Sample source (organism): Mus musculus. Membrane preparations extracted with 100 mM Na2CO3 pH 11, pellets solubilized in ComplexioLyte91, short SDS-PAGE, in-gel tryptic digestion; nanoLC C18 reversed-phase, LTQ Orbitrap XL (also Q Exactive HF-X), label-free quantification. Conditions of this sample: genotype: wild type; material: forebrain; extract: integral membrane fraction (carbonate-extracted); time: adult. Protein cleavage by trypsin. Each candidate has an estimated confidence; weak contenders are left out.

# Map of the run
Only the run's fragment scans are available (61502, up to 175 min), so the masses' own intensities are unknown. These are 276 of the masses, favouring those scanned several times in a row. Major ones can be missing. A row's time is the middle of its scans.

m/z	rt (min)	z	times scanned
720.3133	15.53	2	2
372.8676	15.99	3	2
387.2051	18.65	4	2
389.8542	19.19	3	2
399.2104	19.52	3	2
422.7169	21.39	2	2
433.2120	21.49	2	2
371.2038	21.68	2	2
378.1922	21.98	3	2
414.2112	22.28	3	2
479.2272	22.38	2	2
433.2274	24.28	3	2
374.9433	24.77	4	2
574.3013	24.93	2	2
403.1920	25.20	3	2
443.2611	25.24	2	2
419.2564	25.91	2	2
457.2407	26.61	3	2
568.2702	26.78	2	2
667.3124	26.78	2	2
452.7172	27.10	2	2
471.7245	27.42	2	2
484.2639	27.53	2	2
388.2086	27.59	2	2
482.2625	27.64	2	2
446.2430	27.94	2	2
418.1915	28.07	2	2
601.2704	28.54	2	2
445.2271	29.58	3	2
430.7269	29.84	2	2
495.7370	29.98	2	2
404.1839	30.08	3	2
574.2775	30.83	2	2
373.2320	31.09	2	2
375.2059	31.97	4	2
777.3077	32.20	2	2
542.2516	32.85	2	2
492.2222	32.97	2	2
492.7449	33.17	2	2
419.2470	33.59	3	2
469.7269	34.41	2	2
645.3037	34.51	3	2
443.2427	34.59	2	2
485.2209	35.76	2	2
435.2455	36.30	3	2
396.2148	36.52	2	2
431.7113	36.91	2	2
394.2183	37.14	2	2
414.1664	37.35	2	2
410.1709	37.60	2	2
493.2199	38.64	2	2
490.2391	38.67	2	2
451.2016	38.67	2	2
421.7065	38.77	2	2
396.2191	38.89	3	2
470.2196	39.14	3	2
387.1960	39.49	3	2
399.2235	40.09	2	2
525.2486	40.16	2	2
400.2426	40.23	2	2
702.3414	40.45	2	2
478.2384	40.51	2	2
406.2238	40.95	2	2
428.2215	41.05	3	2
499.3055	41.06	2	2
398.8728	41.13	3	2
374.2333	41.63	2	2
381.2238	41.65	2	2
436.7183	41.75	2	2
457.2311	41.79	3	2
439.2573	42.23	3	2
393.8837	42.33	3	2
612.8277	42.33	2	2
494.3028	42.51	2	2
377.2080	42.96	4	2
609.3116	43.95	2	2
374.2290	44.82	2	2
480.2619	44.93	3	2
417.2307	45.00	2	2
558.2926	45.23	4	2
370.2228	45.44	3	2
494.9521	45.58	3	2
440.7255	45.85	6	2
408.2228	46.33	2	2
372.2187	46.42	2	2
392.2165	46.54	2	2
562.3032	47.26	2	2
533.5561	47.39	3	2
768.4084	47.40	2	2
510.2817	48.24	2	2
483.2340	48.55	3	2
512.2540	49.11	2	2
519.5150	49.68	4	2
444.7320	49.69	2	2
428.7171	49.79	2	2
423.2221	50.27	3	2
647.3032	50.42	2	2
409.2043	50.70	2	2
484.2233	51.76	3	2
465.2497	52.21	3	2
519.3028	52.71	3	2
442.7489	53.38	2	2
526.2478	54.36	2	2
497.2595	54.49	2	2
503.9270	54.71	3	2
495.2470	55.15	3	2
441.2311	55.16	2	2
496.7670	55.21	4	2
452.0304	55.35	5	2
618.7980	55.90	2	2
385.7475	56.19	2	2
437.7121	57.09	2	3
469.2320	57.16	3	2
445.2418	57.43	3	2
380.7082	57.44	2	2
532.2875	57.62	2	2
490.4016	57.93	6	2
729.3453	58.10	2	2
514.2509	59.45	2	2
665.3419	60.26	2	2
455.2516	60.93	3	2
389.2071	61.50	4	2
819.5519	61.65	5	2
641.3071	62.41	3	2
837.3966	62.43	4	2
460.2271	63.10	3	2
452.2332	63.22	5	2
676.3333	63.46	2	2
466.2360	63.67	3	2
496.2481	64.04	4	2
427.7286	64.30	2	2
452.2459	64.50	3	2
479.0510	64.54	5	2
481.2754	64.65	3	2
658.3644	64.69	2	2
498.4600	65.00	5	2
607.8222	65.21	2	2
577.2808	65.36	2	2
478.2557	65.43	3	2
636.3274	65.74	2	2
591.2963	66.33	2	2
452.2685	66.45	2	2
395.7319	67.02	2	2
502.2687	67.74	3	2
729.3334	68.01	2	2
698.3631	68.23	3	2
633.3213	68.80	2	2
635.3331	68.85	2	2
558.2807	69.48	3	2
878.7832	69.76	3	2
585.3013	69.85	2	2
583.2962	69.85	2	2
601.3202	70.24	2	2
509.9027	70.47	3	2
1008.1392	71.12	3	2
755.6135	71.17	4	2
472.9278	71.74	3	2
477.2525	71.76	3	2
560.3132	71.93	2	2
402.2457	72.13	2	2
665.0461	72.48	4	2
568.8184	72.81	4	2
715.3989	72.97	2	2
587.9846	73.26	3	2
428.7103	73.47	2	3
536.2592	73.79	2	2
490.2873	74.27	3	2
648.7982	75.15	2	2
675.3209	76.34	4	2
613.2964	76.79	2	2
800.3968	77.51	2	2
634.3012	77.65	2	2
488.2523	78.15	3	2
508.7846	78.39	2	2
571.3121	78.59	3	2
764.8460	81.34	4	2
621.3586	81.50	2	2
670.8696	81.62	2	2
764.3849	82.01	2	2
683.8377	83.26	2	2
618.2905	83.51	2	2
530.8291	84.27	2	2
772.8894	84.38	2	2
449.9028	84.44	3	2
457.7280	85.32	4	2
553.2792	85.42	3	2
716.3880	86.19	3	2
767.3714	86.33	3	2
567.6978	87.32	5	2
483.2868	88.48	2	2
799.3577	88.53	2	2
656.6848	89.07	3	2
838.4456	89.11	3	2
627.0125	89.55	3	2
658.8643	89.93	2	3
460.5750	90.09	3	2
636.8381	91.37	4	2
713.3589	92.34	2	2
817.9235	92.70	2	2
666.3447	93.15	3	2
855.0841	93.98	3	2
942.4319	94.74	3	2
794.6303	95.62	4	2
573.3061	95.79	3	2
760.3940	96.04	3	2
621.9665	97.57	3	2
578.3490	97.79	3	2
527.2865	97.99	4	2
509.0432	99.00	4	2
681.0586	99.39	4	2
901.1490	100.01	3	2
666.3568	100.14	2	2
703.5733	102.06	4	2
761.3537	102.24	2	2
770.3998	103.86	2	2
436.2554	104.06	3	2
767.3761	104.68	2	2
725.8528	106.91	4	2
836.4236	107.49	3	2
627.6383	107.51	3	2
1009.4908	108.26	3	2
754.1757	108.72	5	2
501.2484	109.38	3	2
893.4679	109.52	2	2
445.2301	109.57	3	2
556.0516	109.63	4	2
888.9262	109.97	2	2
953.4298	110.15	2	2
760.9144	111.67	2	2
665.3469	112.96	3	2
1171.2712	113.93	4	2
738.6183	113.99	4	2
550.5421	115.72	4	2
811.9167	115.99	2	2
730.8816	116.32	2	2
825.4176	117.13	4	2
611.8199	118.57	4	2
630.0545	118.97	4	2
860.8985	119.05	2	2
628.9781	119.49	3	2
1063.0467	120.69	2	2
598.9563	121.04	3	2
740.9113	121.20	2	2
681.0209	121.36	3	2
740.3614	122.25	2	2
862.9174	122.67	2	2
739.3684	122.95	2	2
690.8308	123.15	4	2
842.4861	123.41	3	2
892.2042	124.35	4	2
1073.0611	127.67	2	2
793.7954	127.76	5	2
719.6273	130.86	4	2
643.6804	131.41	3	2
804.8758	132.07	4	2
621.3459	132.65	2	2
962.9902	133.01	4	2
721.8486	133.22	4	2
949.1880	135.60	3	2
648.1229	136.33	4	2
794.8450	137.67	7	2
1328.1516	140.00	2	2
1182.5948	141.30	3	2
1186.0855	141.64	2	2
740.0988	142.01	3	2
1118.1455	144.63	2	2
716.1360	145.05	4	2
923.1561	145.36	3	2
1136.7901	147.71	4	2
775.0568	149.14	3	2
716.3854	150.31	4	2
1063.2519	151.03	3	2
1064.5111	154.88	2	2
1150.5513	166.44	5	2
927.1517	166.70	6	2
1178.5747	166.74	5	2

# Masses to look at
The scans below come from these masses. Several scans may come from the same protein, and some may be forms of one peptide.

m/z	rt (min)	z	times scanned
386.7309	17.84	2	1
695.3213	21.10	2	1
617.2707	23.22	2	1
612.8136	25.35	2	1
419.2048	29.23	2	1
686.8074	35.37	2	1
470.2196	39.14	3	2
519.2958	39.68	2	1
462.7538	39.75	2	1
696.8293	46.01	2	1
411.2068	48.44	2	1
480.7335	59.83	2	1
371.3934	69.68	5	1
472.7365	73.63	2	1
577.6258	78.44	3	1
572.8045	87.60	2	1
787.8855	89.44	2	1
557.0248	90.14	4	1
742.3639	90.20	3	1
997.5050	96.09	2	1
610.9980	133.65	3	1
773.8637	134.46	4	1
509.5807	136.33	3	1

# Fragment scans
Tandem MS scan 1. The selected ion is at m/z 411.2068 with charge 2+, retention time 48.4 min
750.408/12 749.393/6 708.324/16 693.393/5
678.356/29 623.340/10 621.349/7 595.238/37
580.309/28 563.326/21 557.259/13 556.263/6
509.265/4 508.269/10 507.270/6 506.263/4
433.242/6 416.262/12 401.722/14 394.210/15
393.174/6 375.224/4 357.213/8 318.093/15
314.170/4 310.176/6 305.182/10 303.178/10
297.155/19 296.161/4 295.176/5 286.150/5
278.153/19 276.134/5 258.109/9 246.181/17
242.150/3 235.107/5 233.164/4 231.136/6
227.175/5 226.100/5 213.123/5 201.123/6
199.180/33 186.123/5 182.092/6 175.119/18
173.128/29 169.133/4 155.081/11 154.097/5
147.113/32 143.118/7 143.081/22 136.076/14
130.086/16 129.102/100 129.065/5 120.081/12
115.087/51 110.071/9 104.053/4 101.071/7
Fragment ions: 147.113 y1 +K, 278.153 y2 +M, 595.238 y5 +SDD, 708.324 y6 +L, 227.175 b2 +LL, 129.102 y1-H2O, 130.086 y1-NH3, 199.180 a2, 318.093 int. SDD, 104.053 imm. M
Interpretation: LLSDDMK, probability 95%
Protein: Long-chain-fatty-acid--CoA ligase 6 (Acsl6, Q91WC3)
Probable second peptide in the scan: AADFIQR (2+, m/z 410.72): 143.081 b2, 175.119 y1, 258.109 b3, 303.178 y2, 416.262 y3, 563.326 y4, 678.356 y5, 749.393 y6

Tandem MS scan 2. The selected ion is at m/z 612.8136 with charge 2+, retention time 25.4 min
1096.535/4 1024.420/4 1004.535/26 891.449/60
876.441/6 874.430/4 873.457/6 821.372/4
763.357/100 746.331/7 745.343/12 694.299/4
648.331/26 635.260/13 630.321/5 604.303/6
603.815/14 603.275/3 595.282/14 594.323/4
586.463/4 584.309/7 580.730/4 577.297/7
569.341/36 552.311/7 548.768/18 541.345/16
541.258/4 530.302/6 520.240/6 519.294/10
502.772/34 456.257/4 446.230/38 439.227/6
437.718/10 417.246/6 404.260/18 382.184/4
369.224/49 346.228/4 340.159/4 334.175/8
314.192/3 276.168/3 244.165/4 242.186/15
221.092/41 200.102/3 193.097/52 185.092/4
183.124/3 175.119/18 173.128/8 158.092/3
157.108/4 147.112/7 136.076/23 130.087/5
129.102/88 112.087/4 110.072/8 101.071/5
Fragment ions: 147.112 y1 +K, 404.260 y3 +RT, 519.294 y4 +D, 648.331 y5 +E, 763.357 y6 +D, 382.184 y6^2, 891.449 y7 +K, 446.230 y7^2, 1004.535 y8 +L, 502.772 y8^2, 584.309 y9^2 +Y, 221.092 b2 +GY, 334.175 b3 +L, 577.297 b5 +KD, 821.372 b7 +ED, 129.102 y1-H2O, 130.087 y1-NH3, 630.321 y5-H2O, 745.343 y6-H2O, 746.331 y6-NH3, 874.430 y7-NH3, 437.718 y7-NH3^2, 193.097 a2, 603.815 parent-H2O^2, 604.303 parent-NH3^2, 242.186 int. LK, 112.087 imm. R-NH3, 136.076 imm. Y
Interpretation: GYLKDEDRTK, probability 99%
Protein: Long-chain-fatty-acid--CoA ligase 6 (Acsl6, Q91WC3)

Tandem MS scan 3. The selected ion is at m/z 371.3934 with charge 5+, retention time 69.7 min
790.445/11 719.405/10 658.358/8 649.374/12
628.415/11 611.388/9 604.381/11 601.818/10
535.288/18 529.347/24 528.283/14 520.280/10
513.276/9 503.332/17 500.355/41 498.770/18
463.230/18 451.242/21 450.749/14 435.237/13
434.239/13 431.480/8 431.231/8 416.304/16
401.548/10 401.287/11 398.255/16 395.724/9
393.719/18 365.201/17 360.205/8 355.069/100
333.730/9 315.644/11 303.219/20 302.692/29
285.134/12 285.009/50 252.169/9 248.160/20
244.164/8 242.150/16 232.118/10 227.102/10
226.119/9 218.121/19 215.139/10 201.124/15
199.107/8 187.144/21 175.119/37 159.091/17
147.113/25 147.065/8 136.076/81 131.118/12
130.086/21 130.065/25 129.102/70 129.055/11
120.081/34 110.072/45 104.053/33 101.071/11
Fragment ions: 175.119 y1 +R, 303.219 y2 +K, 416.304 y3 +L, 503.332 y4 +S, 252.169 y4^2, 604.381 y5 +T, 302.692 y5^2, 719.405 y6 +D, 360.205 y6^2, 790.445 y7 +A, 395.724 y7^2, 528.283 y9^2 +HQ, 601.818 y10^2 +F, 401.548 y10^3, 658.358 y11^2 +I, 520.280 y13^3 +DK, 450.749 y8-H2O^2, 451.242 y8-NH3^2, 101.071 imm. Q, 104.053 imm. M, 110.072 imm. H, 120.081 imm. F, 136.076 imm. Y
Interpretation: MYDKIFHQADTSLKR, probability 99%
Protein: Long-chain-fatty-acid--CoA ligase 6 (Acsl6, Q91WC3)

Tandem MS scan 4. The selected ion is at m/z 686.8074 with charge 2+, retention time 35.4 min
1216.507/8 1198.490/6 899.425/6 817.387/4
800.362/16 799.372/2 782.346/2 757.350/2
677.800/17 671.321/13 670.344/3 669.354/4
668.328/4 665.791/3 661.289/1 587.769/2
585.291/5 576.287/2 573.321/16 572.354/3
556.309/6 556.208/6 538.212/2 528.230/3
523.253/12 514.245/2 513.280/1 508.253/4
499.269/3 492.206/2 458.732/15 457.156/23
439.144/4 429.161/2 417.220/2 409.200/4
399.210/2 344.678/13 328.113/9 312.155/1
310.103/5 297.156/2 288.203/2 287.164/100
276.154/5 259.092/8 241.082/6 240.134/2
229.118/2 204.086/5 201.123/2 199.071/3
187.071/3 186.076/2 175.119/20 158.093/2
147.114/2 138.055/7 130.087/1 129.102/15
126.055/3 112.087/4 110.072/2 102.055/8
Fragment ions: 175.119 y1 +R, 573.321 y6, 287.164 y6^2, 344.678 y7^2 +D, 817.387 y8 +E, 409.200 y8^2, 458.732 y9^2 +V, 523.253 y10^2 +E, 199.071 b2 +(-17.03)-QS, 328.113 b3 +E, 457.156 b4 +E, 1198.490 b12, 158.093 y1-NH3, 499.269 y5-NH3, 670.344 y7-H2O, 671.321 y7-NH3, 799.372 y8-H2O, 800.362 y8-NH3, 899.425 y9-NH3, 514.245 y10-H2O^2, 310.103 b3-H2O, 439.144 b4-H2O, 538.212 b5-H2O, 429.161 a4, 677.800 parent-H2O^2, 201.123 int. EV-CO, 229.118 int. EV, 241.082 int. EE-H2O, 259.092 int. EE, 102.055 imm. E, 112.087 imm. R-NH3
Interpretation: (-17.03)-QSEEVEDGGGARR, probability 99%
Protein: Long-chain-fatty-acid--CoA ligase 6 (Acsl6, Q91WC3)

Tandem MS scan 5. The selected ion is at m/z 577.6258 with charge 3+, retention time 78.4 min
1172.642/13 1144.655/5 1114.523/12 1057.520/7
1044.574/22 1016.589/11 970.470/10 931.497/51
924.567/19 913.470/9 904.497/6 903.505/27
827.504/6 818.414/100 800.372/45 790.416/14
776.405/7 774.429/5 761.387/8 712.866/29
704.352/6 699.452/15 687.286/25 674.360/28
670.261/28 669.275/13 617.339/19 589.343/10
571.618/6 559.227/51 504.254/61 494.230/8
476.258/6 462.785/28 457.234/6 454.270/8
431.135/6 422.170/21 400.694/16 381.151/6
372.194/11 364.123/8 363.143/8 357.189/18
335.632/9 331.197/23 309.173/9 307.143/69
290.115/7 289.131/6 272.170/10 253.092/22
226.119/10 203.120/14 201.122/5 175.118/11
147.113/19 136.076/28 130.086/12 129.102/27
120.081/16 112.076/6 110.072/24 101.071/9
Fragment ions: 147.113 y1 +K, 307.143 y2 +C(+57.02), 422.170 y3 +D, 559.227 y4 +H, 687.286 y5 +Q, 800.372 y6 +L, 400.694 y6^2, 457.234 y7^2 +L, 970.470 y8 +G, 1057.520 y9 +S, 1114.523 y10 +G, 357.189 b3 +RAE, 504.254 b4 +F, 617.339 b5 +L, 309.173 b5^2, 674.360 b6 +G, 761.387 b7 +S, 818.414 b8 +G, 931.497 b9 +L, 1044.574 b10 +L, 1172.642 b11 +Q, 712.866 b13^2 +HD, 129.102 y1-H2O, 130.086 y1-NH3, 289.131 y2-H2O, 290.115 y2-NH3, 669.275 y5-H2O, 670.261 y5-NH3, 335.632 y5-NH3^2, 372.194 b7-H2O^2, 704.352 b13-NH3^2, 476.258 a4, 589.343 a5, 790.416 a8, 903.505 a9, 1016.589 a10, 571.618 parent-H2O^3, 253.092 int. HD, 381.151 int. QHD, 101.071 imm. Q, 110.072 imm. H, 120.081 imm. F
Interpretation: RAEFLGSGLLQHDC(+57.02)K, probability 99%
Protein: Long-chain-fatty-acid--CoA ligase 6 (Acsl6, Q91WC3)

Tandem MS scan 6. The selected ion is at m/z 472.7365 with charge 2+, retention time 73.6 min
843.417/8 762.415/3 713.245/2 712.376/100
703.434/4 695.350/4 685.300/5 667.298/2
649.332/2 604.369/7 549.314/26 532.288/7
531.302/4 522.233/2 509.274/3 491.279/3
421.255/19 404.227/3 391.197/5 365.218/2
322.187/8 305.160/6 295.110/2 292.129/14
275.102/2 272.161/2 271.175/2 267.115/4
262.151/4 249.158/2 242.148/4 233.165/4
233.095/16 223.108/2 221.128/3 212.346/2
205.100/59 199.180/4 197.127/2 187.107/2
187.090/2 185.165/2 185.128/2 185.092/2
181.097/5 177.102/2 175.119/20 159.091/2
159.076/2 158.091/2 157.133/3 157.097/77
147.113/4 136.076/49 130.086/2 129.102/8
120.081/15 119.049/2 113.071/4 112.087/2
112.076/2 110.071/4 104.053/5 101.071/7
Fragment ions: 175.119 y1 +R, 322.187 y2 +F, 421.255 y3 +V, 549.314 y4 +Q, 712.376 y5 +Y, 843.417 y6 +M, 233.095 b2 +TM, 158.091 y1-NH3, 305.160 y2-NH3, 404.227 y3-NH3, 531.302 y4-H2O, 532.288 y4-NH3, 695.350 y5-NH3, 205.100 a2, 267.115 int. MY-CO, 292.129 int. YQ, 295.110 int. MY, 391.197 int. YQV, 101.071 imm. Q, 104.053 imm. M, 112.087 imm. R-NH3, 120.081 imm. F, 136.076 imm. Y
Interpretation: TMYQVFR, probability 99%
Protein: Long-chain-fatty-acid--CoA ligase 6 (Acsl6, Q91WC3)

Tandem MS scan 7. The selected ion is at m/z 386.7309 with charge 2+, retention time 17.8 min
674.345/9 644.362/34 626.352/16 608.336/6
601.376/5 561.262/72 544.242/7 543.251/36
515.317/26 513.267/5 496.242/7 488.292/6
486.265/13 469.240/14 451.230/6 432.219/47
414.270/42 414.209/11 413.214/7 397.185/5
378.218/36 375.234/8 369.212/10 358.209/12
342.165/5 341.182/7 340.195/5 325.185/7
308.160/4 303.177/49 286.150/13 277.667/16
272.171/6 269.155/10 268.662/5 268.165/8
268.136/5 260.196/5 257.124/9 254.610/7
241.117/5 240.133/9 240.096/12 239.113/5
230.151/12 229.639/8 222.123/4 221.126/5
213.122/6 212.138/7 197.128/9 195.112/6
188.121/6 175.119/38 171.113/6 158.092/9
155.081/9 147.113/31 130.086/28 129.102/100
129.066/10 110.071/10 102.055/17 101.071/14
Fragment ions: 147.113 y1 +K, 260.196 y2 +L, 414.270 y4 +PG, 515.317 y5 +T, 644.362 y6 +E, 513.267 b5, 626.352 b6 +L, 129.102 y1-H2O, 130.086 y1-NH3, 240.133 b2-H2O, 241.117 b2-NH3, 341.182 b3-H2O, 342.165 b3-NH3, 496.242 b5-NH3, 608.336 b6-H2O, 230.151 a2, 378.218 parent-NH3^2, 268.165 int. PGL, 369.212 int. TPGL, 102.055 imm. E
Interpretation: KETPGLK, probability 99%
Protein: Long-chain-fatty-acid--CoA ligase 6 (Acsl6, Q91WC3)
Probable second peptide in the scan: TKQQIEEQR (3+, m/z 387.21): 175.119 y1, 303.177 y2, 358.209 b3, 432.219 y3, 486.265 b4, 561.262 y4, 674.345 y5

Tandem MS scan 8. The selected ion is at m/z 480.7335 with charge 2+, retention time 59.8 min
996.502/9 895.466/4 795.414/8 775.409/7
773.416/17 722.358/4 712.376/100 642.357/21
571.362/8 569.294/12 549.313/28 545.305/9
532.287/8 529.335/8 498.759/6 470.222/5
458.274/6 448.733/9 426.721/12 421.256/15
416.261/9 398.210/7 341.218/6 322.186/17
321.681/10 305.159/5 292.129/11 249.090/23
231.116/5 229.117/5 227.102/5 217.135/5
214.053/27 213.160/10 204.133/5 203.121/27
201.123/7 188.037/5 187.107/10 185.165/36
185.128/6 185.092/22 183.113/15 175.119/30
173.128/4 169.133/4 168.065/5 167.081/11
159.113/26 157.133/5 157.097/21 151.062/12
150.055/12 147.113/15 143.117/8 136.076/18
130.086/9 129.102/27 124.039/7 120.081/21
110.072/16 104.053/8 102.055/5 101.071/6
Relative to scan 6, the neutral mass is about 15.99 Da heavier. Shared peaks include that scan's y1, y2, y3, y4 and y5. Shifted by that mass: scan 6's b2 to 249.090.
Fragment ions: 175.119 y1 +R, 322.186 y2 +F, 421.256 y3 +V, 549.313 y4 +Q, 712.376 y5 +Y, 249.090 b2 +TM(+15.99), 305.159 y2-NH3, 532.287 y4-NH3, 795.414 y6-CH4SO, 185.092 b2-CH4SO, 448.733 parent-CH4SO^2, 101.071 imm. Q, 104.053 imm. M, 120.081 imm. F, 136.076 imm. Y
Interpretation: TM(+15.99)YQVFR, probability 99%
Protein: Long-chain-fatty-acid--CoA ligase 6 (Acsl6, Q91WC3)

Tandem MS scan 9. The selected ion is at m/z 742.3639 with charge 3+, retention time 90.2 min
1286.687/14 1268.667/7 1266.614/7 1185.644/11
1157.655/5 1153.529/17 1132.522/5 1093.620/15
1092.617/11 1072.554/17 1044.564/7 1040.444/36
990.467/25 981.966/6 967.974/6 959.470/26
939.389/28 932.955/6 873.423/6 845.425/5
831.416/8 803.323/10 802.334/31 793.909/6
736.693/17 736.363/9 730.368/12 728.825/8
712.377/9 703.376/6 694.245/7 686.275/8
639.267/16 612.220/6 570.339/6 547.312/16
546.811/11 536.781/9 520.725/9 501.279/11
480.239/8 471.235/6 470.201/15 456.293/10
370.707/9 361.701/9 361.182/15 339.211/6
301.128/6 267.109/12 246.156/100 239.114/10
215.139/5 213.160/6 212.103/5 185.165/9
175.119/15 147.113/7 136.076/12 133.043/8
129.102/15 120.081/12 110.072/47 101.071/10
Fragment ions: 175.119 y1 +R, 246.156 y2 +A, 361.182 y3 +D, 639.267 y5 +YD, 802.334 y6 +Y, 939.389 y7 +H, 470.201 y7^2, 1040.444 y8 +T, 520.725 y8^2, 1153.529 y9 +L, 1266.614 y10 +L, 456.293 b4, 570.339 b6 +GG, 730.368 b7 +C(+57.02), 831.416 b8 +T, 959.470 b9 +Q, 480.239 b9^2, 1072.554 b10 +L, 536.781 b10^2, 1185.644 b11 +L, 1286.687 b12 +T, 712.377 b13^2 +H, 793.909 b14^2 +Y, 932.955 b16^2 +YD, 990.467 b17^2 +D, 471.235 b9-H2O^2, 1268.667 b12-H2O, 703.376 b13-H2O^2, 1044.564 a10, 736.363 parent-H2O^3, 736.693 parent-NH3^3, 185.165 int. VI-CO, 213.160 int. VI, 215.139 int. LT, 239.114 int. TH, 301.128 int. HY, 101.071 imm. Q, 110.072 imm. H, 133.043 imm. C(cam), 136.076 imm. Y
Interpretation: RSVIGGC(+57.02)TQLLTHYYDDAR, probability 99%
Protein: Long-chain-fatty-acid--CoA ligase 6 (Acsl6, Q91WC3)

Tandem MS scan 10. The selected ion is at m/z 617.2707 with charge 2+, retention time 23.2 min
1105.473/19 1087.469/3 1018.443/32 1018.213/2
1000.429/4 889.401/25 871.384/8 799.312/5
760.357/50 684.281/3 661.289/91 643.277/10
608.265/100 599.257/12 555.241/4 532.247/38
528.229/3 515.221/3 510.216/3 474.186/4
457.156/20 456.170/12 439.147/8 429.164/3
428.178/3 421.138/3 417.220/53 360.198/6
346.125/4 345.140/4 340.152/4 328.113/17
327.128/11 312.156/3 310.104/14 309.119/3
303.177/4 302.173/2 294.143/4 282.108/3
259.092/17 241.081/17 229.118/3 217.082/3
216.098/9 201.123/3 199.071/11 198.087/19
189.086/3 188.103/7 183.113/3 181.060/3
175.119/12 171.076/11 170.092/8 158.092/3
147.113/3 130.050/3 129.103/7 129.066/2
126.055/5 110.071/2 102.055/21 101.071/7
Fragment ions: 175.119 y1 +R, 303.177 y3 +GA, 360.198 y4 +G, 417.220 y5 +G, 532.247 y6 +D, 661.289 y7 +E, 760.357 y8 +V, 889.401 y9 +E, 1018.443 y10 +E, 1105.473 y11 +S, 216.098 b2 +QS, 345.140 b3 +E, 474.186 b4 +E, 158.092 y1-NH3, 515.221 y6-NH3, 643.277 y7-H2O, 871.384 y9-H2O, 1000.429 y10-H2O, 1087.469 y11-H2O, 198.087 b2-H2O, 199.071 b2-NH3, 327.128 b3-H2O, 328.113 b3-NH3, 456.170 b4-H2O, 457.156 b4-NH3, 555.241 b5-H2O, 684.281 b6-H2O, 799.312 b7-H2O, 101.071 a1, 188.103 a2, 608.265 parent-H2O^2, 129.066 int. GA, 189.086 int. SE-CO, 201.123 int. EV-CO, 217.082 int. SE, 229.118 int. EV, 241.081 int. EE-H2O, 259.092 int. EE, 346.125 int. SEE, 102.055 imm. E
Interpretation: QSEEVEDGGGAR, probability 99%
Protein: Long-chain-fatty-acid--CoA ligase 6 (Acsl6, Q91WC3)

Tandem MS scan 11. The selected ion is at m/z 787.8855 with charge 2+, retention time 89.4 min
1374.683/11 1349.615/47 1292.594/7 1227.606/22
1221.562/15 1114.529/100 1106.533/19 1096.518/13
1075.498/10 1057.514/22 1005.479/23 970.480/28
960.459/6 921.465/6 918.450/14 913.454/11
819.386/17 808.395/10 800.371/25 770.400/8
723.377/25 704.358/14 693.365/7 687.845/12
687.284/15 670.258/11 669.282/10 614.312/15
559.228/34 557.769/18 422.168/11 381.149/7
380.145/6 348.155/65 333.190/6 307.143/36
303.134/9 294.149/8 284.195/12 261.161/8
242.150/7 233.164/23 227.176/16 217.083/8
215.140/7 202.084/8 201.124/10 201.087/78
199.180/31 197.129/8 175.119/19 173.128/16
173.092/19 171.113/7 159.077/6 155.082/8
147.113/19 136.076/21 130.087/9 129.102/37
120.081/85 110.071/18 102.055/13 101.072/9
Relative to scan 5, this peptide measures about 156.10 Da lighter. Recurring here: that scan's y2, y3, y4, y5, y6, y8, y9 and y10. Shifted by that mass: scan 5's b3 to 201.087 (b2 here), b4 to 348.155 (b3 here).
Fragment ions: 147.113 y1 +K, 307.143 y2 +C(+57.02), 422.168 y3 +D, 559.228 y4 +H, 687.284 y5 +Q, 800.371 y6 +L, 913.454 y7 +L, 970.480 y8 +G, 1057.514 y9 +S, 1114.529 y10 +G, 557.769 y10^2, 1227.606 y11 +L, 614.312 y11^2, 1374.683 y12 +F, 687.845 y12^2, 201.087 b2 +AE, 348.155 b3 +F, 129.102 y1-H2O, 130.087 y1-NH3, 669.282 y5-H2O, 670.258 y5-NH3, 1096.518 y10-H2O, 173.092 a2, 171.113 int. LG, 199.180 int. LL-CO, 202.084 int. GSG, 227.176 int. LL, 233.164 int. FL-CO, 242.150 int. LQ, 261.161 int. FL, 284.195 int. GLL, 381.149 int. QHD, 101.072 imm. Q, 102.055 imm. E, 110.071 imm. H, 120.081 imm. F
Interpretation: AEFLGSGLLQHDC(+57.02)K, probability 99%
Protein: Long-chain-fatty-acid--CoA ligase 6 (Acsl6, Q91WC3)

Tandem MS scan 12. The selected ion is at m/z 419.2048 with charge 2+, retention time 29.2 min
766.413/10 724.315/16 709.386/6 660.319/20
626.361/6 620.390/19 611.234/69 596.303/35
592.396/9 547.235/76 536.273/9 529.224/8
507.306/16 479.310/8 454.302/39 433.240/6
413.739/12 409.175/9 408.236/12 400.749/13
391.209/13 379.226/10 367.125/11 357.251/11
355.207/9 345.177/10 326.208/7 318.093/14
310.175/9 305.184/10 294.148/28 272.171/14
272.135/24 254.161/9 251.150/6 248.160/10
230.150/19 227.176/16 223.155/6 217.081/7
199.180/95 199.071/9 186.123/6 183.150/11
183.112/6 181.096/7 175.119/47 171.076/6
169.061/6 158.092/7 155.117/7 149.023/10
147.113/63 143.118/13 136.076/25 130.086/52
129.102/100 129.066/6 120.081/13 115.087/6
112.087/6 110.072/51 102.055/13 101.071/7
Compared with scan 1, this peptide measures about 16.00 Da heavier. The peaks in common include scan 1's b2 and y1. Moved by the same mass: scan 1's y2 to 294.148, y5 to 611.234, y6 to 724.315.
Fragment ions: 147.113 y1 +K, 294.148 y2 +M(+15.99), 409.175 y3 +D, 611.234 y5 +SD, 724.315 y6 +L, 227.176 b2 +LL, 129.102 y1-H2O, 130.086 y1-NH3, 230.150 y2-CH4SO, 345.177 y3-CH4SO, 547.235 y5-CH4SO, 660.319 y6-CH4SO, 199.180 a2, 318.093 int. SDD
Interpretation: LLSDDM(+15.99)K, probability 98%
Protein: Long-chain-fatty-acid--CoA ligase 6 (Acsl6, Q91WC3)

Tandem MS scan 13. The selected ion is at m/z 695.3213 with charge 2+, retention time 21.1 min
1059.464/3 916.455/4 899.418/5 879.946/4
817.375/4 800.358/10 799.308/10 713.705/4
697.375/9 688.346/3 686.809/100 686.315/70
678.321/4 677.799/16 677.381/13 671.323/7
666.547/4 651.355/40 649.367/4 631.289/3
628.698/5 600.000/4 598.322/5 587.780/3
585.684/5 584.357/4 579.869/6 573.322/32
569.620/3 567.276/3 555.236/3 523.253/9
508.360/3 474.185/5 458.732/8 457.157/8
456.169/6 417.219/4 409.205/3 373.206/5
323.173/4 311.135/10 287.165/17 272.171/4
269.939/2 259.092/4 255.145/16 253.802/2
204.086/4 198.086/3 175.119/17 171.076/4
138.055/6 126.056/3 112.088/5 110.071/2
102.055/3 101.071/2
Against scan 4, the neutral mass is about 17.03 Da heavier. Recurring here: that scan's y1, y6, y6^2, y8, y8^2, y9^2 and y10^2. Shifted by that mass: that scan's b4 to 474.185.
Fragment ions: 175.119 y1 +R, 573.322 y6, 287.165 y6^2, 688.346 y7 +D, 817.375 y8 +E, 409.205 y8^2, 916.455 y9 +V, 458.732 y9^2, 523.253 y10^2 +E, 587.780 y11^2 +E, 631.289 y12^2 +S, 474.185 b4, 671.323 y7-NH3, 800.358 y8-NH3, 899.418 y9-NH3, 198.086 b2-H2O, 456.169 b4-H2O, 457.157 b4-NH3, 555.236 b5-H2O, 799.308 b7-H2O, 101.071 a1, 686.315 parent-H2O^2, 686.809 parent-NH3^2, 259.092 int. EE, 102.055 imm. E, 112.088 imm. R-NH3
Interpretation: QSEEVEDGGGARR, probability 99%
Protein: Long-chain-fatty-acid--CoA ligase 6 (Acsl6, Q91WC3)

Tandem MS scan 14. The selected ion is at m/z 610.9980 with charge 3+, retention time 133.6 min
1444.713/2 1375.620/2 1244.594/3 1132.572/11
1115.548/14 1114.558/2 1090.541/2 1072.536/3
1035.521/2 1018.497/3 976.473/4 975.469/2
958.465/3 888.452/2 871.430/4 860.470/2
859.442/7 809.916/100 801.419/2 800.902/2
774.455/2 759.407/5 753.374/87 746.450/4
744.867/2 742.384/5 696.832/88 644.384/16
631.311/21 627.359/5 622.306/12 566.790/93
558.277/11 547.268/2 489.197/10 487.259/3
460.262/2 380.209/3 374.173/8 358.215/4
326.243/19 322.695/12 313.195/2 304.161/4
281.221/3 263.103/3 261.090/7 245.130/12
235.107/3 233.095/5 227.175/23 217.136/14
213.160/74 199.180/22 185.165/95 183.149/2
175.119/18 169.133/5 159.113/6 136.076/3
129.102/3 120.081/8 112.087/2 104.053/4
Fragment ions: 175.119 y1 +R, 304.161 y2 +E, 460.262 y3 +R, 644.384 y5 +AL, 322.695 y5^2, 759.407 y6 +D, 380.209 y6^2, 888.452 y7 +E, 1035.521 y8 +F, 1132.572 y9 +P, 566.790 y9^2, 631.311 y10^2 +E, 696.832 y11^2 +M, 753.374 y12^2 +L, 809.916 y13^2 +I, 859.442 y14^2 +V, 213.160 b2 +LV, 326.243 b3 +I, 627.359 y5-NH3, 742.384 y6-NH3, 871.430 y7-NH3, 1018.497 y8-NH3, 1114.558 y9-H2O, 1115.548 y9-NH3, 558.277 y9-NH3^2, 1244.594 y10-NH3, 622.306 y10-H2O^2, 1375.620 y11-NH3, 744.867 y12-NH3^2, 185.165 a2, 199.180 int. IL-CO, 217.136 int. LM-CO, 227.175 int. IL, 233.095 int. ME-CO, 245.130 int. LM, 261.090 int. ME, 358.215 int. ILM, 374.173 int. LME, 487.259 int. ILME, 489.197 int. PFED, 104.053 imm. M, 112.087 imm. R-NH3, 120.081 imm. F
Interpretation: LVILMEPFEDALRER, probability 99%
Protein: Long-chain-fatty-acid--CoA ligase 6 (Acsl6, Q91WC3)

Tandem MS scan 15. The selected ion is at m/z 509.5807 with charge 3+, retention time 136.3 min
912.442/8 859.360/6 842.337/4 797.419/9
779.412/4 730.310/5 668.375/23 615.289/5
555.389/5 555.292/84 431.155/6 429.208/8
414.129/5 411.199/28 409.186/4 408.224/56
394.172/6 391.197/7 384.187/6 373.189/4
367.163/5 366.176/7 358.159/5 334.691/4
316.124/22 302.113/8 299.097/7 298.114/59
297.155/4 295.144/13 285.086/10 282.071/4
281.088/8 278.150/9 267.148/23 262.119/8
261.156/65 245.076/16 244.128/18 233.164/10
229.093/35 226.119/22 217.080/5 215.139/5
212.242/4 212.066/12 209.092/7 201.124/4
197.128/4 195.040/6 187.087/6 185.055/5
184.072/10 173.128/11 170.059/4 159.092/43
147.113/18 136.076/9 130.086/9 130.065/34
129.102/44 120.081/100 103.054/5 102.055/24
Fragment ions: 147.113 y1 +K, 261.156 y2 +N, 408.224 y3 +F, 555.292 y4 +F, 278.150 y4^2, 668.375 y5 +L, 334.691 y5^2, 797.419 y6 +E, 912.442 y7 +D, 229.093 b2 +NN, 316.124 b3 +S, 429.208 b4 +I, 615.289 b5 +W, 730.310 b6 +D, 859.360 b7 +E, 129.102 y1-H2O, 130.086 y1-NH3, 244.128 y2-NH3, 391.197 y3-NH3, 779.412 y6-H2O, 212.066 b2-NH3, 298.114 b3-H2O, 299.097 b3-NH3, 411.199 b4-H2O, 842.337 b7-NH3, 173.128 int. SI-CO, 201.124 int. SI, 217.080 int. DE-CO, 245.076 int. DE, 262.119 int. FN, 267.148 int. FF-CO, 295.144 int. FF, 302.113 int. WD, 358.159 int. DEL, 409.186 int. FFN, 431.155 int. WDE, 102.055 imm. E, 120.081 imm. F, 159.092 imm. W
Interpretation: NNSIWDELFFNK, probability 99%
Protein: Long-chain-fatty-acid--CoA ligase 6 (Acsl6, Q91WC3)

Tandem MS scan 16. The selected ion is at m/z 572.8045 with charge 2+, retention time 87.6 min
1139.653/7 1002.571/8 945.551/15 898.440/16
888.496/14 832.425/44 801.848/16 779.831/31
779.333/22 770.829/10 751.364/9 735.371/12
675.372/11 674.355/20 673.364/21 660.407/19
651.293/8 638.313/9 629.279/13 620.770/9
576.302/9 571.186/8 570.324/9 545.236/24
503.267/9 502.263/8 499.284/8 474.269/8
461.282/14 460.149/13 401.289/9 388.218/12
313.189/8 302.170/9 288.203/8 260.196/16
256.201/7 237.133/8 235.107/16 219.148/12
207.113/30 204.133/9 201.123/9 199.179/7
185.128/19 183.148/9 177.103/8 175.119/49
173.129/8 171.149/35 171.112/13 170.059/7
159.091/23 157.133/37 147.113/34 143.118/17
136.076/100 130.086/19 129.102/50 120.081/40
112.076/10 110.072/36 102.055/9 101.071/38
Fragment ions: 147.113 y1 +K, 260.196 y2 +L, 638.313 y5 +C(+47.98)NL, 735.371 y6 +P, 832.425 y7 +P, 185.128 b2 +AL, 313.189 b3 +Q, 129.102 y1-H2O, 130.086 y1-NH3, 157.133 a2, 101.071 imm. Q
Interpretation: ALQPPC(+47.98)NLLK, probability 85%
Protein: Long-chain-fatty-acid--CoA ligase 6 (Acsl6, Q91WC3)

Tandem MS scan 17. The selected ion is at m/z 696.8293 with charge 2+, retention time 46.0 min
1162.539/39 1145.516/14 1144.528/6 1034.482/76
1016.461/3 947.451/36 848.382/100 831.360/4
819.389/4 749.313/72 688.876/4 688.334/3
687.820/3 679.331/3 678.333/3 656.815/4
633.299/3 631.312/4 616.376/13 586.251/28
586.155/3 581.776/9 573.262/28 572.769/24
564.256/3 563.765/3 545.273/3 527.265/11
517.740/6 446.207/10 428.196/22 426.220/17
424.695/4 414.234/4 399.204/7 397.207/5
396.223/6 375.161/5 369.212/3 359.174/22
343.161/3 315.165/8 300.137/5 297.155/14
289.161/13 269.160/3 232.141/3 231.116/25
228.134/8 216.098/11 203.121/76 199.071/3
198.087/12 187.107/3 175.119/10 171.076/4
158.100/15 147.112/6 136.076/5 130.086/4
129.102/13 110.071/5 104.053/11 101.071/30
Fragment ions: 175.119 y1 +R, 232.141 y2 +G, 289.161 y3 +G, 426.220 y4 +H, 586.251 y5 +C(+57.02), 749.313 y6 +Y, 375.161 y6^2, 848.382 y7 +V, 424.695 y7^2, 947.451 y8 +V, 1034.482 y9 +S, 517.740 y9^2, 1162.539 y10 +Q, 581.776 y10^2, 631.312 y11^2 +V, 231.116 b2 +MV, 359.174 b3 +Q, 446.207 b4 +S, 545.273 b5 +V, 831.360 y7-NH3, 1144.528 y10-H2O, 1145.516 y10-NH3, 572.769 y10-H2O^2, 573.262 y10-NH3^2, 428.196 b4-H2O, 527.265 b5-H2O, 203.121 a2, 687.820 parent-H2O^2, 187.107 int. SV, 198.087 int. QS-H2O, 216.098 int. QS, 228.134 int. VQ, 297.155 int. VQS-H2O, 315.165 int. VQS, 414.234 int. VQSV, 101.071 imm. Q, 104.053 imm. M, 110.071 imm. H, 136.076 imm. Y
Interpretation: MVQSVVYC(+57.02)HGGR, probability 99%
Protein: a variant or close relative of Long-chain-fatty-acid--CoA ligase 6 (Acsl6, Q91WC3)

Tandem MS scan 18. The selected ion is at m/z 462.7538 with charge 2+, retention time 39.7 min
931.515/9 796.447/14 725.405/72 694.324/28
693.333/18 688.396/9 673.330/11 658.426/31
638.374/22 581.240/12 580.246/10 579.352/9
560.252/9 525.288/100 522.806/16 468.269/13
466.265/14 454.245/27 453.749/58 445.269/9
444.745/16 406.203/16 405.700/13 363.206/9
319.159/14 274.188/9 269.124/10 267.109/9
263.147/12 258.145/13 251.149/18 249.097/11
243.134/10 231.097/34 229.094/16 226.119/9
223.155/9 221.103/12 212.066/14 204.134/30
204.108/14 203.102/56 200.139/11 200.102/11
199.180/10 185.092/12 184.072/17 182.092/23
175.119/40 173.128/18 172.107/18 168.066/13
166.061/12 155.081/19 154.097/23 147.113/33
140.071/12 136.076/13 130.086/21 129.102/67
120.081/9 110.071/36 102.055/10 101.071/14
Fragment ions: 175.119 y1 +R, 274.188 y2 +V, 468.269 y4 +GH, 525.288 y5 +G, 263.147 y5^2, 638.374 y6 +L, 725.405 y7 +S, 363.206 y7^2, 796.447 y8 +A, 200.102 b2 +QA, 182.092 b2-H2O, 269.124 b3-H2O, 101.071 a1, 172.107 a2, 453.749 parent-H2O^2, 454.245 parent-NH3^2, 258.145 int. SLG, 110.071 imm. H
Interpretation: QASLGGHVR, probability 99%
Protein: Long-chain-fatty-acid--CoA ligase 6 (Acsl6, Q91WC3)

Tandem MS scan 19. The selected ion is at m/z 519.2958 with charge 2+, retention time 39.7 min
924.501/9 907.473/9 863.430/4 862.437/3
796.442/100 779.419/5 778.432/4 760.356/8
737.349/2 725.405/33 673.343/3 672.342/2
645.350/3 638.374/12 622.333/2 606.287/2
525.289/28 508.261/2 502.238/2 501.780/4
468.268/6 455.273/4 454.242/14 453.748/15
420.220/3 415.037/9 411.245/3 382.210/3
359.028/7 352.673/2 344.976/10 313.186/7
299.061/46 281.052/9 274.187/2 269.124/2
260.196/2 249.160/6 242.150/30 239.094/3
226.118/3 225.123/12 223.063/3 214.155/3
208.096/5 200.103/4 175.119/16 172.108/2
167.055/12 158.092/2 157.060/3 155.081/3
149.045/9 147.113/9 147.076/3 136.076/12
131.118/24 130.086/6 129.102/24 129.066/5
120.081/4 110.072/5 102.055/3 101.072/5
Against scan 18, the neutral mass is about 113.08 Da heavier. Shared peaks include that scan's y1, y2, y4, y5, y6, y7 and y8. Shifted by that mass: that scan's b2 to 313.186 (b3 here).
Fragment ions: 175.119 y1 +R, 274.187 y2 +V, 411.245 y3 +H, 468.268 y4 +G, 525.289 y5 +G, 638.374 y6 +L, 725.405 y7 +S, 796.442 y8 +A, 924.501 y9 +Q, 242.150 b2 +IQ, 313.186 b3 +A, 158.092 y1-NH3, 508.261 y5-NH3, 778.432 y8-H2O, 779.419 y8-NH3, 907.473 y9-NH3, 453.748 y9-H2O^2, 454.242 y9-NH3^2, 225.123 b2-NH3, 382.210 b4-H2O, 214.155 a2, 172.108 int. QA-CO, 200.103 int. QA, 101.072 imm. Q, 110.072 imm. H
Interpretation: IQASLGGHVR, probability 99%
Protein: Long-chain-fatty-acid--CoA ligase 6 (Acsl6, Q91WC3)

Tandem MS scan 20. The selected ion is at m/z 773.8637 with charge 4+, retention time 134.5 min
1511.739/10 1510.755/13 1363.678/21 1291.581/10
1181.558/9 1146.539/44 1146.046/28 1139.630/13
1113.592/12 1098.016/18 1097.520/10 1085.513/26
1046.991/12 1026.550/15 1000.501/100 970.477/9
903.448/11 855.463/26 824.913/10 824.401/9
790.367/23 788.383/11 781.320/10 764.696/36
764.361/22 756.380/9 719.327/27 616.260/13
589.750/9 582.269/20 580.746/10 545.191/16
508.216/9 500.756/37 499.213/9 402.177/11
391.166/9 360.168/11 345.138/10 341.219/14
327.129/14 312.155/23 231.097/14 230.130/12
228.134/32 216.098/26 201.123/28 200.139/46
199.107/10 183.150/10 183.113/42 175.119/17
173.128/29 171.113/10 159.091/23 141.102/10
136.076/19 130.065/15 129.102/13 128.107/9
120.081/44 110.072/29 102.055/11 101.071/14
Fragment ions: 175.119 y1 +R, 582.269 y4 +MFE, 719.327 y5 +H, 360.168 y5^2, 790.367 y6 +A, 903.448 y7 +L, 1000.501 y8 +P, 500.756 y8^2, 1113.592 y9 +L, 1363.678 y11 +SY, 1510.755 y12 +F, 824.401 y13^2 +H, 1097.520 y18^2, 1146.046 y19^2 +P, 764.361 y19^3, 1181.558 y20^2 +A, 201.123 b2 +VT, 183.113 b2-H2O, 312.155 b3-H2O, 173.128 a2, 171.113 int. PT-CO, 199.107 int. PT, 216.098 int. SQ, 231.097 int. TE, 327.129 int. ESQ-H2O, 345.138 int. ESQ, 402.177 int. SQW, 101.071 imm. Q, 102.055 imm. E, 110.072 imm. H, 120.081 imm. F, 136.076 imm. Y, 159.091 imm. W, 764.696 y19^3 isotope, 1098.016 y18^2 isotope, 1146.539 y19^2 isotope
Interpretation: VTESQWAPTC(+57.02)ADVHFSYLPLAHMFER, probability 99%
Protein: a variant or close relative of Long-chain-fatty-acid--CoA ligase 6 (Acsl6, Q91WC3)
Probable second peptide in the scan: NIILEEGKEILVGDVGQTVDDPYTTFVK (4+, m/z 773.91): 228.134 b2, 341.219 b3, 855.463 y7, 1026.550 b9, 1085.513 y9, 1139.630 b10

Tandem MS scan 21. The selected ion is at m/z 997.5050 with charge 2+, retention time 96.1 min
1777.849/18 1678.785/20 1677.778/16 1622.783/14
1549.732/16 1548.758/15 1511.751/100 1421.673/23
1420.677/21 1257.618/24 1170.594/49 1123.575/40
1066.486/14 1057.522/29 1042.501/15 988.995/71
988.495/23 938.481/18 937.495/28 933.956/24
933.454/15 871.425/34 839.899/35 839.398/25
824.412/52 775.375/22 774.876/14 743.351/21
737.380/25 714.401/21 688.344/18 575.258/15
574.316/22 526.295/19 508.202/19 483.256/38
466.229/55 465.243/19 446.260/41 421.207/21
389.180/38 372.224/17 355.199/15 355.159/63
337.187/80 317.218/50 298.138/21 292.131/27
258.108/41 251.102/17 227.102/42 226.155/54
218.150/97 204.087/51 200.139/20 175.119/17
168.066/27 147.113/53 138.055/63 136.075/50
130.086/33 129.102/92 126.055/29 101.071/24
Fragment ions: 147.113 y1 +K, 218.150 y2 +A, 317.218 y3 +V, 446.260 y4 +E, 574.316 y5 +Q, 737.380 y6 +Y, 824.412 y7 +S, 937.495 y8 +L, 1123.575 y9 +W, 1511.751 y12 +PYQ, 933.454 y15^2 +PEQ, 226.155 b2 +KP, 355.199 b3 +E, 483.256 b4 +Q, 871.425 b7 +PYQ, 1170.594 b9 +WL, 1257.618 b10 +S, 1420.677 b11 +Y, 1548.758 b12 +Q, 774.876 b12^2, 1677.778 b13 +E, 839.398 b13^2, 129.102 y1-H2O, 130.086 y1-NH3, 200.139 y2-H2O, 1622.783 y13-NH3, 337.187 b3-H2O, 465.243 b4-H2O, 466.229 b4-NH3, 988.495 parent-H2O^2, 988.995 parent-NH3^2, 227.102 int. PE, 251.102 int. SY, 258.108 int. EQ, 292.131 int. YQ, 355.159 int. PEQ, 389.180 int. QPY, 508.202 int. SYQE, 575.258 int. PYQW, 688.344 int. PYQWL, 775.375 int. PYQWLS, 101.071 imm. Q, 136.075 imm. Y, 839.899 b13^2 isotope, 933.956 y15^2 isotope, 1421.673 b11 isotope, 1678.785 b13 isotope
Interpretation: KPEQPYQWLSYQEVAK, probability 99%
Protein: Long-chain-fatty-acid--CoA ligase 6 (Acsl6, Q91WC3)

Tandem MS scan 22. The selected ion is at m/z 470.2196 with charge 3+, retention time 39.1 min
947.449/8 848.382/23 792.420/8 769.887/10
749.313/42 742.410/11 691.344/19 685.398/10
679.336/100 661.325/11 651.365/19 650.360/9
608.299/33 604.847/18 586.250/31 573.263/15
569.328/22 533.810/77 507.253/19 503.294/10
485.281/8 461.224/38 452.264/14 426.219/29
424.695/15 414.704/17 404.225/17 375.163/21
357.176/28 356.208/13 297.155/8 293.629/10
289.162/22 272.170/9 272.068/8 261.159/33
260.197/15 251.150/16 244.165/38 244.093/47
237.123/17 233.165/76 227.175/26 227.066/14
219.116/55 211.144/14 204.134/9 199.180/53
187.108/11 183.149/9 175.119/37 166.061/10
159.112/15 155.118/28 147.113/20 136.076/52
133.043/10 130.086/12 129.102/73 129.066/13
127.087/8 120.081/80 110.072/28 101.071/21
Compared with scan 17, the neutral mass is about 15.99 Da heavier. The peaks in common include that scan's y1, y3, y4, y5, y6, y7, y7^2 and y8.
Fragment ions: 175.119 y1 +R, 289.162 y3 +GG, 426.219 y4 +H, 586.250 y5 +C(+57.02), 293.629 y5^2, 749.313 y6 +Y, 848.382 y7 +V, 424.695 y7^2, 947.449 y8 +V, 573.263 y10-NH3^2, 219.116 a2, 101.071 imm. Q, 110.072 imm. H, 133.043 imm. C(cam), 136.076 imm. Y
Interpretation: M(+15.99)VQSVVYC(+57.02)HGGR, probability 99%
Protein: a variant or close relative of Long-chain-fatty-acid--CoA ligase 6 (Acsl6, Q91WC3)
Probable second peptide in the scan: FLATSSTGR (2+, m/z 470.25): 261.159 b2, 507.253 y5, 608.299 y6, 679.336 y7, 792.420 y8

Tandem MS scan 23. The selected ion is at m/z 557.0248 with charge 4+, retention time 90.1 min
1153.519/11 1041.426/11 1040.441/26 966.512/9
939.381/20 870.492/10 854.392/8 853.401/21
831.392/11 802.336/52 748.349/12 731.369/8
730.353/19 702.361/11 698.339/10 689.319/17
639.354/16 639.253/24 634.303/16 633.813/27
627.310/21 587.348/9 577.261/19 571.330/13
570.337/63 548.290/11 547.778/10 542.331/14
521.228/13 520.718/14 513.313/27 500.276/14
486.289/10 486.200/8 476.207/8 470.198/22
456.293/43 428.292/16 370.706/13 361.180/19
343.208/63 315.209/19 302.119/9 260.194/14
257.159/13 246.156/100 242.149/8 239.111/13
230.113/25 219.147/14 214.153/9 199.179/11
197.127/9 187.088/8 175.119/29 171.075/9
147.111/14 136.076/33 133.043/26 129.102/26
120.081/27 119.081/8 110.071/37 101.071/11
Same neutral mass as scan 9, in a different charge state and at about the same time. Shared peaks include scan 9's y2, y3, y6, y7, y7^2, y8, y8^2 and y9.
Fragment ions: 175.119 y1 +R, 246.156 y2 +A, 361.180 y3 +D, 476.207 y4 +D, 802.336 y6 +YY, 939.381 y7 +H, 470.198 y7^2, 1040.441 y8 +T, 520.718 y8^2, 1153.519 y9 +L, 577.261 y9^2, 633.813 y10^2 +L, 748.349 y12^2 +TQ, 343.208 b3 +RSV, 456.293 b4 +I, 513.313 b5 +G, 257.159 b5^2, 570.337 b6 +G, 730.353 b7 +C(+57.02), 831.392 b8 +T, 689.319 y11-NH3^2, 315.209 a3, 428.292 a4, 214.153 int. QL-CO, 230.113 int. TQ, 239.111 int. TH, 242.149 int. QL, 101.071 imm. Q, 110.071 imm. H, 133.043 imm. C(cam), 136.076 imm. Y
Interpretation: RSVIGGC(+57.02)TQLLTHYYDDAR, probability 99%
Protein: Long-chain-fatty-acid--CoA ligase 6 (Acsl6, Q91WC3)

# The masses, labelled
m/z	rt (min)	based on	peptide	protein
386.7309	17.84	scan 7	KETPGLK	Acsl6
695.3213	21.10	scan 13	QSEEVEDGGGARR	Acsl6
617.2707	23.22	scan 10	QSEEVEDGGGAR	Acsl6
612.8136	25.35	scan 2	GYLKDEDRTK	Acsl6
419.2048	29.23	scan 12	LLSDDM(+15.99)K	Acsl6
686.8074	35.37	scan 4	(-17.03)-QSEEVEDGGGARR	Acsl6
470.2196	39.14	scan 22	M(+15.99)VQSVVYC(+57.02)HGGR	a variant or close relative of Acsl6
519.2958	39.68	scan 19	IQASLGGHVR	Acsl6
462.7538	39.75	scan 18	QASLGGHVR	Acsl6
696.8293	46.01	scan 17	MVQSVVYC(+57.02)HGGR	a variant or close relative of Acsl6
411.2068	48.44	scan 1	LLSDDMK	Acsl6
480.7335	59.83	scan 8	TM(+15.99)YQVFR	Acsl6
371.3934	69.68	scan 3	MYDKIFHQADTSLKR	Acsl6
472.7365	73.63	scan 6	TMYQVFR	Acsl6
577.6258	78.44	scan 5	RAEFLGSGLLQHDC(+57.02)K	Acsl6
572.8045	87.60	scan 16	ALQPPC(+47.98)NLLK	Acsl6
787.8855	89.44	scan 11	AEFLGSGLLQHDC(+57.02)K	Acsl6
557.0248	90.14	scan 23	RSVIGGC(+57.02)TQLLTHYYDDAR	Acsl6
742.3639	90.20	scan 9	RSVIGGC(+57.02)TQLLTHYYDDAR	Acsl6
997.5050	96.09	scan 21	KPEQPYQWLSYQEVAK	Acsl6
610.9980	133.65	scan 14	LVILMEPFEDALRER	Acsl6
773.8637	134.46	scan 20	VTESQWAPTC(+57.02)ADVHFSYLPLAHMFER	a variant or close relative of Acsl6
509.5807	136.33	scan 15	NNSIWDELFFNK	Acsl6

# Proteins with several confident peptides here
- Scans 1, 2, 3, 4, 5, 6, 7, 8, 9, 10, 11, 12, 13, 14, 15, 16, 17, 18, 19, 20, 21, 22 and 23: 18 peptides of Long-chain-fatty-acid--CoA ligase 6 (Acsl6, Q91WC3) or of its close relatives.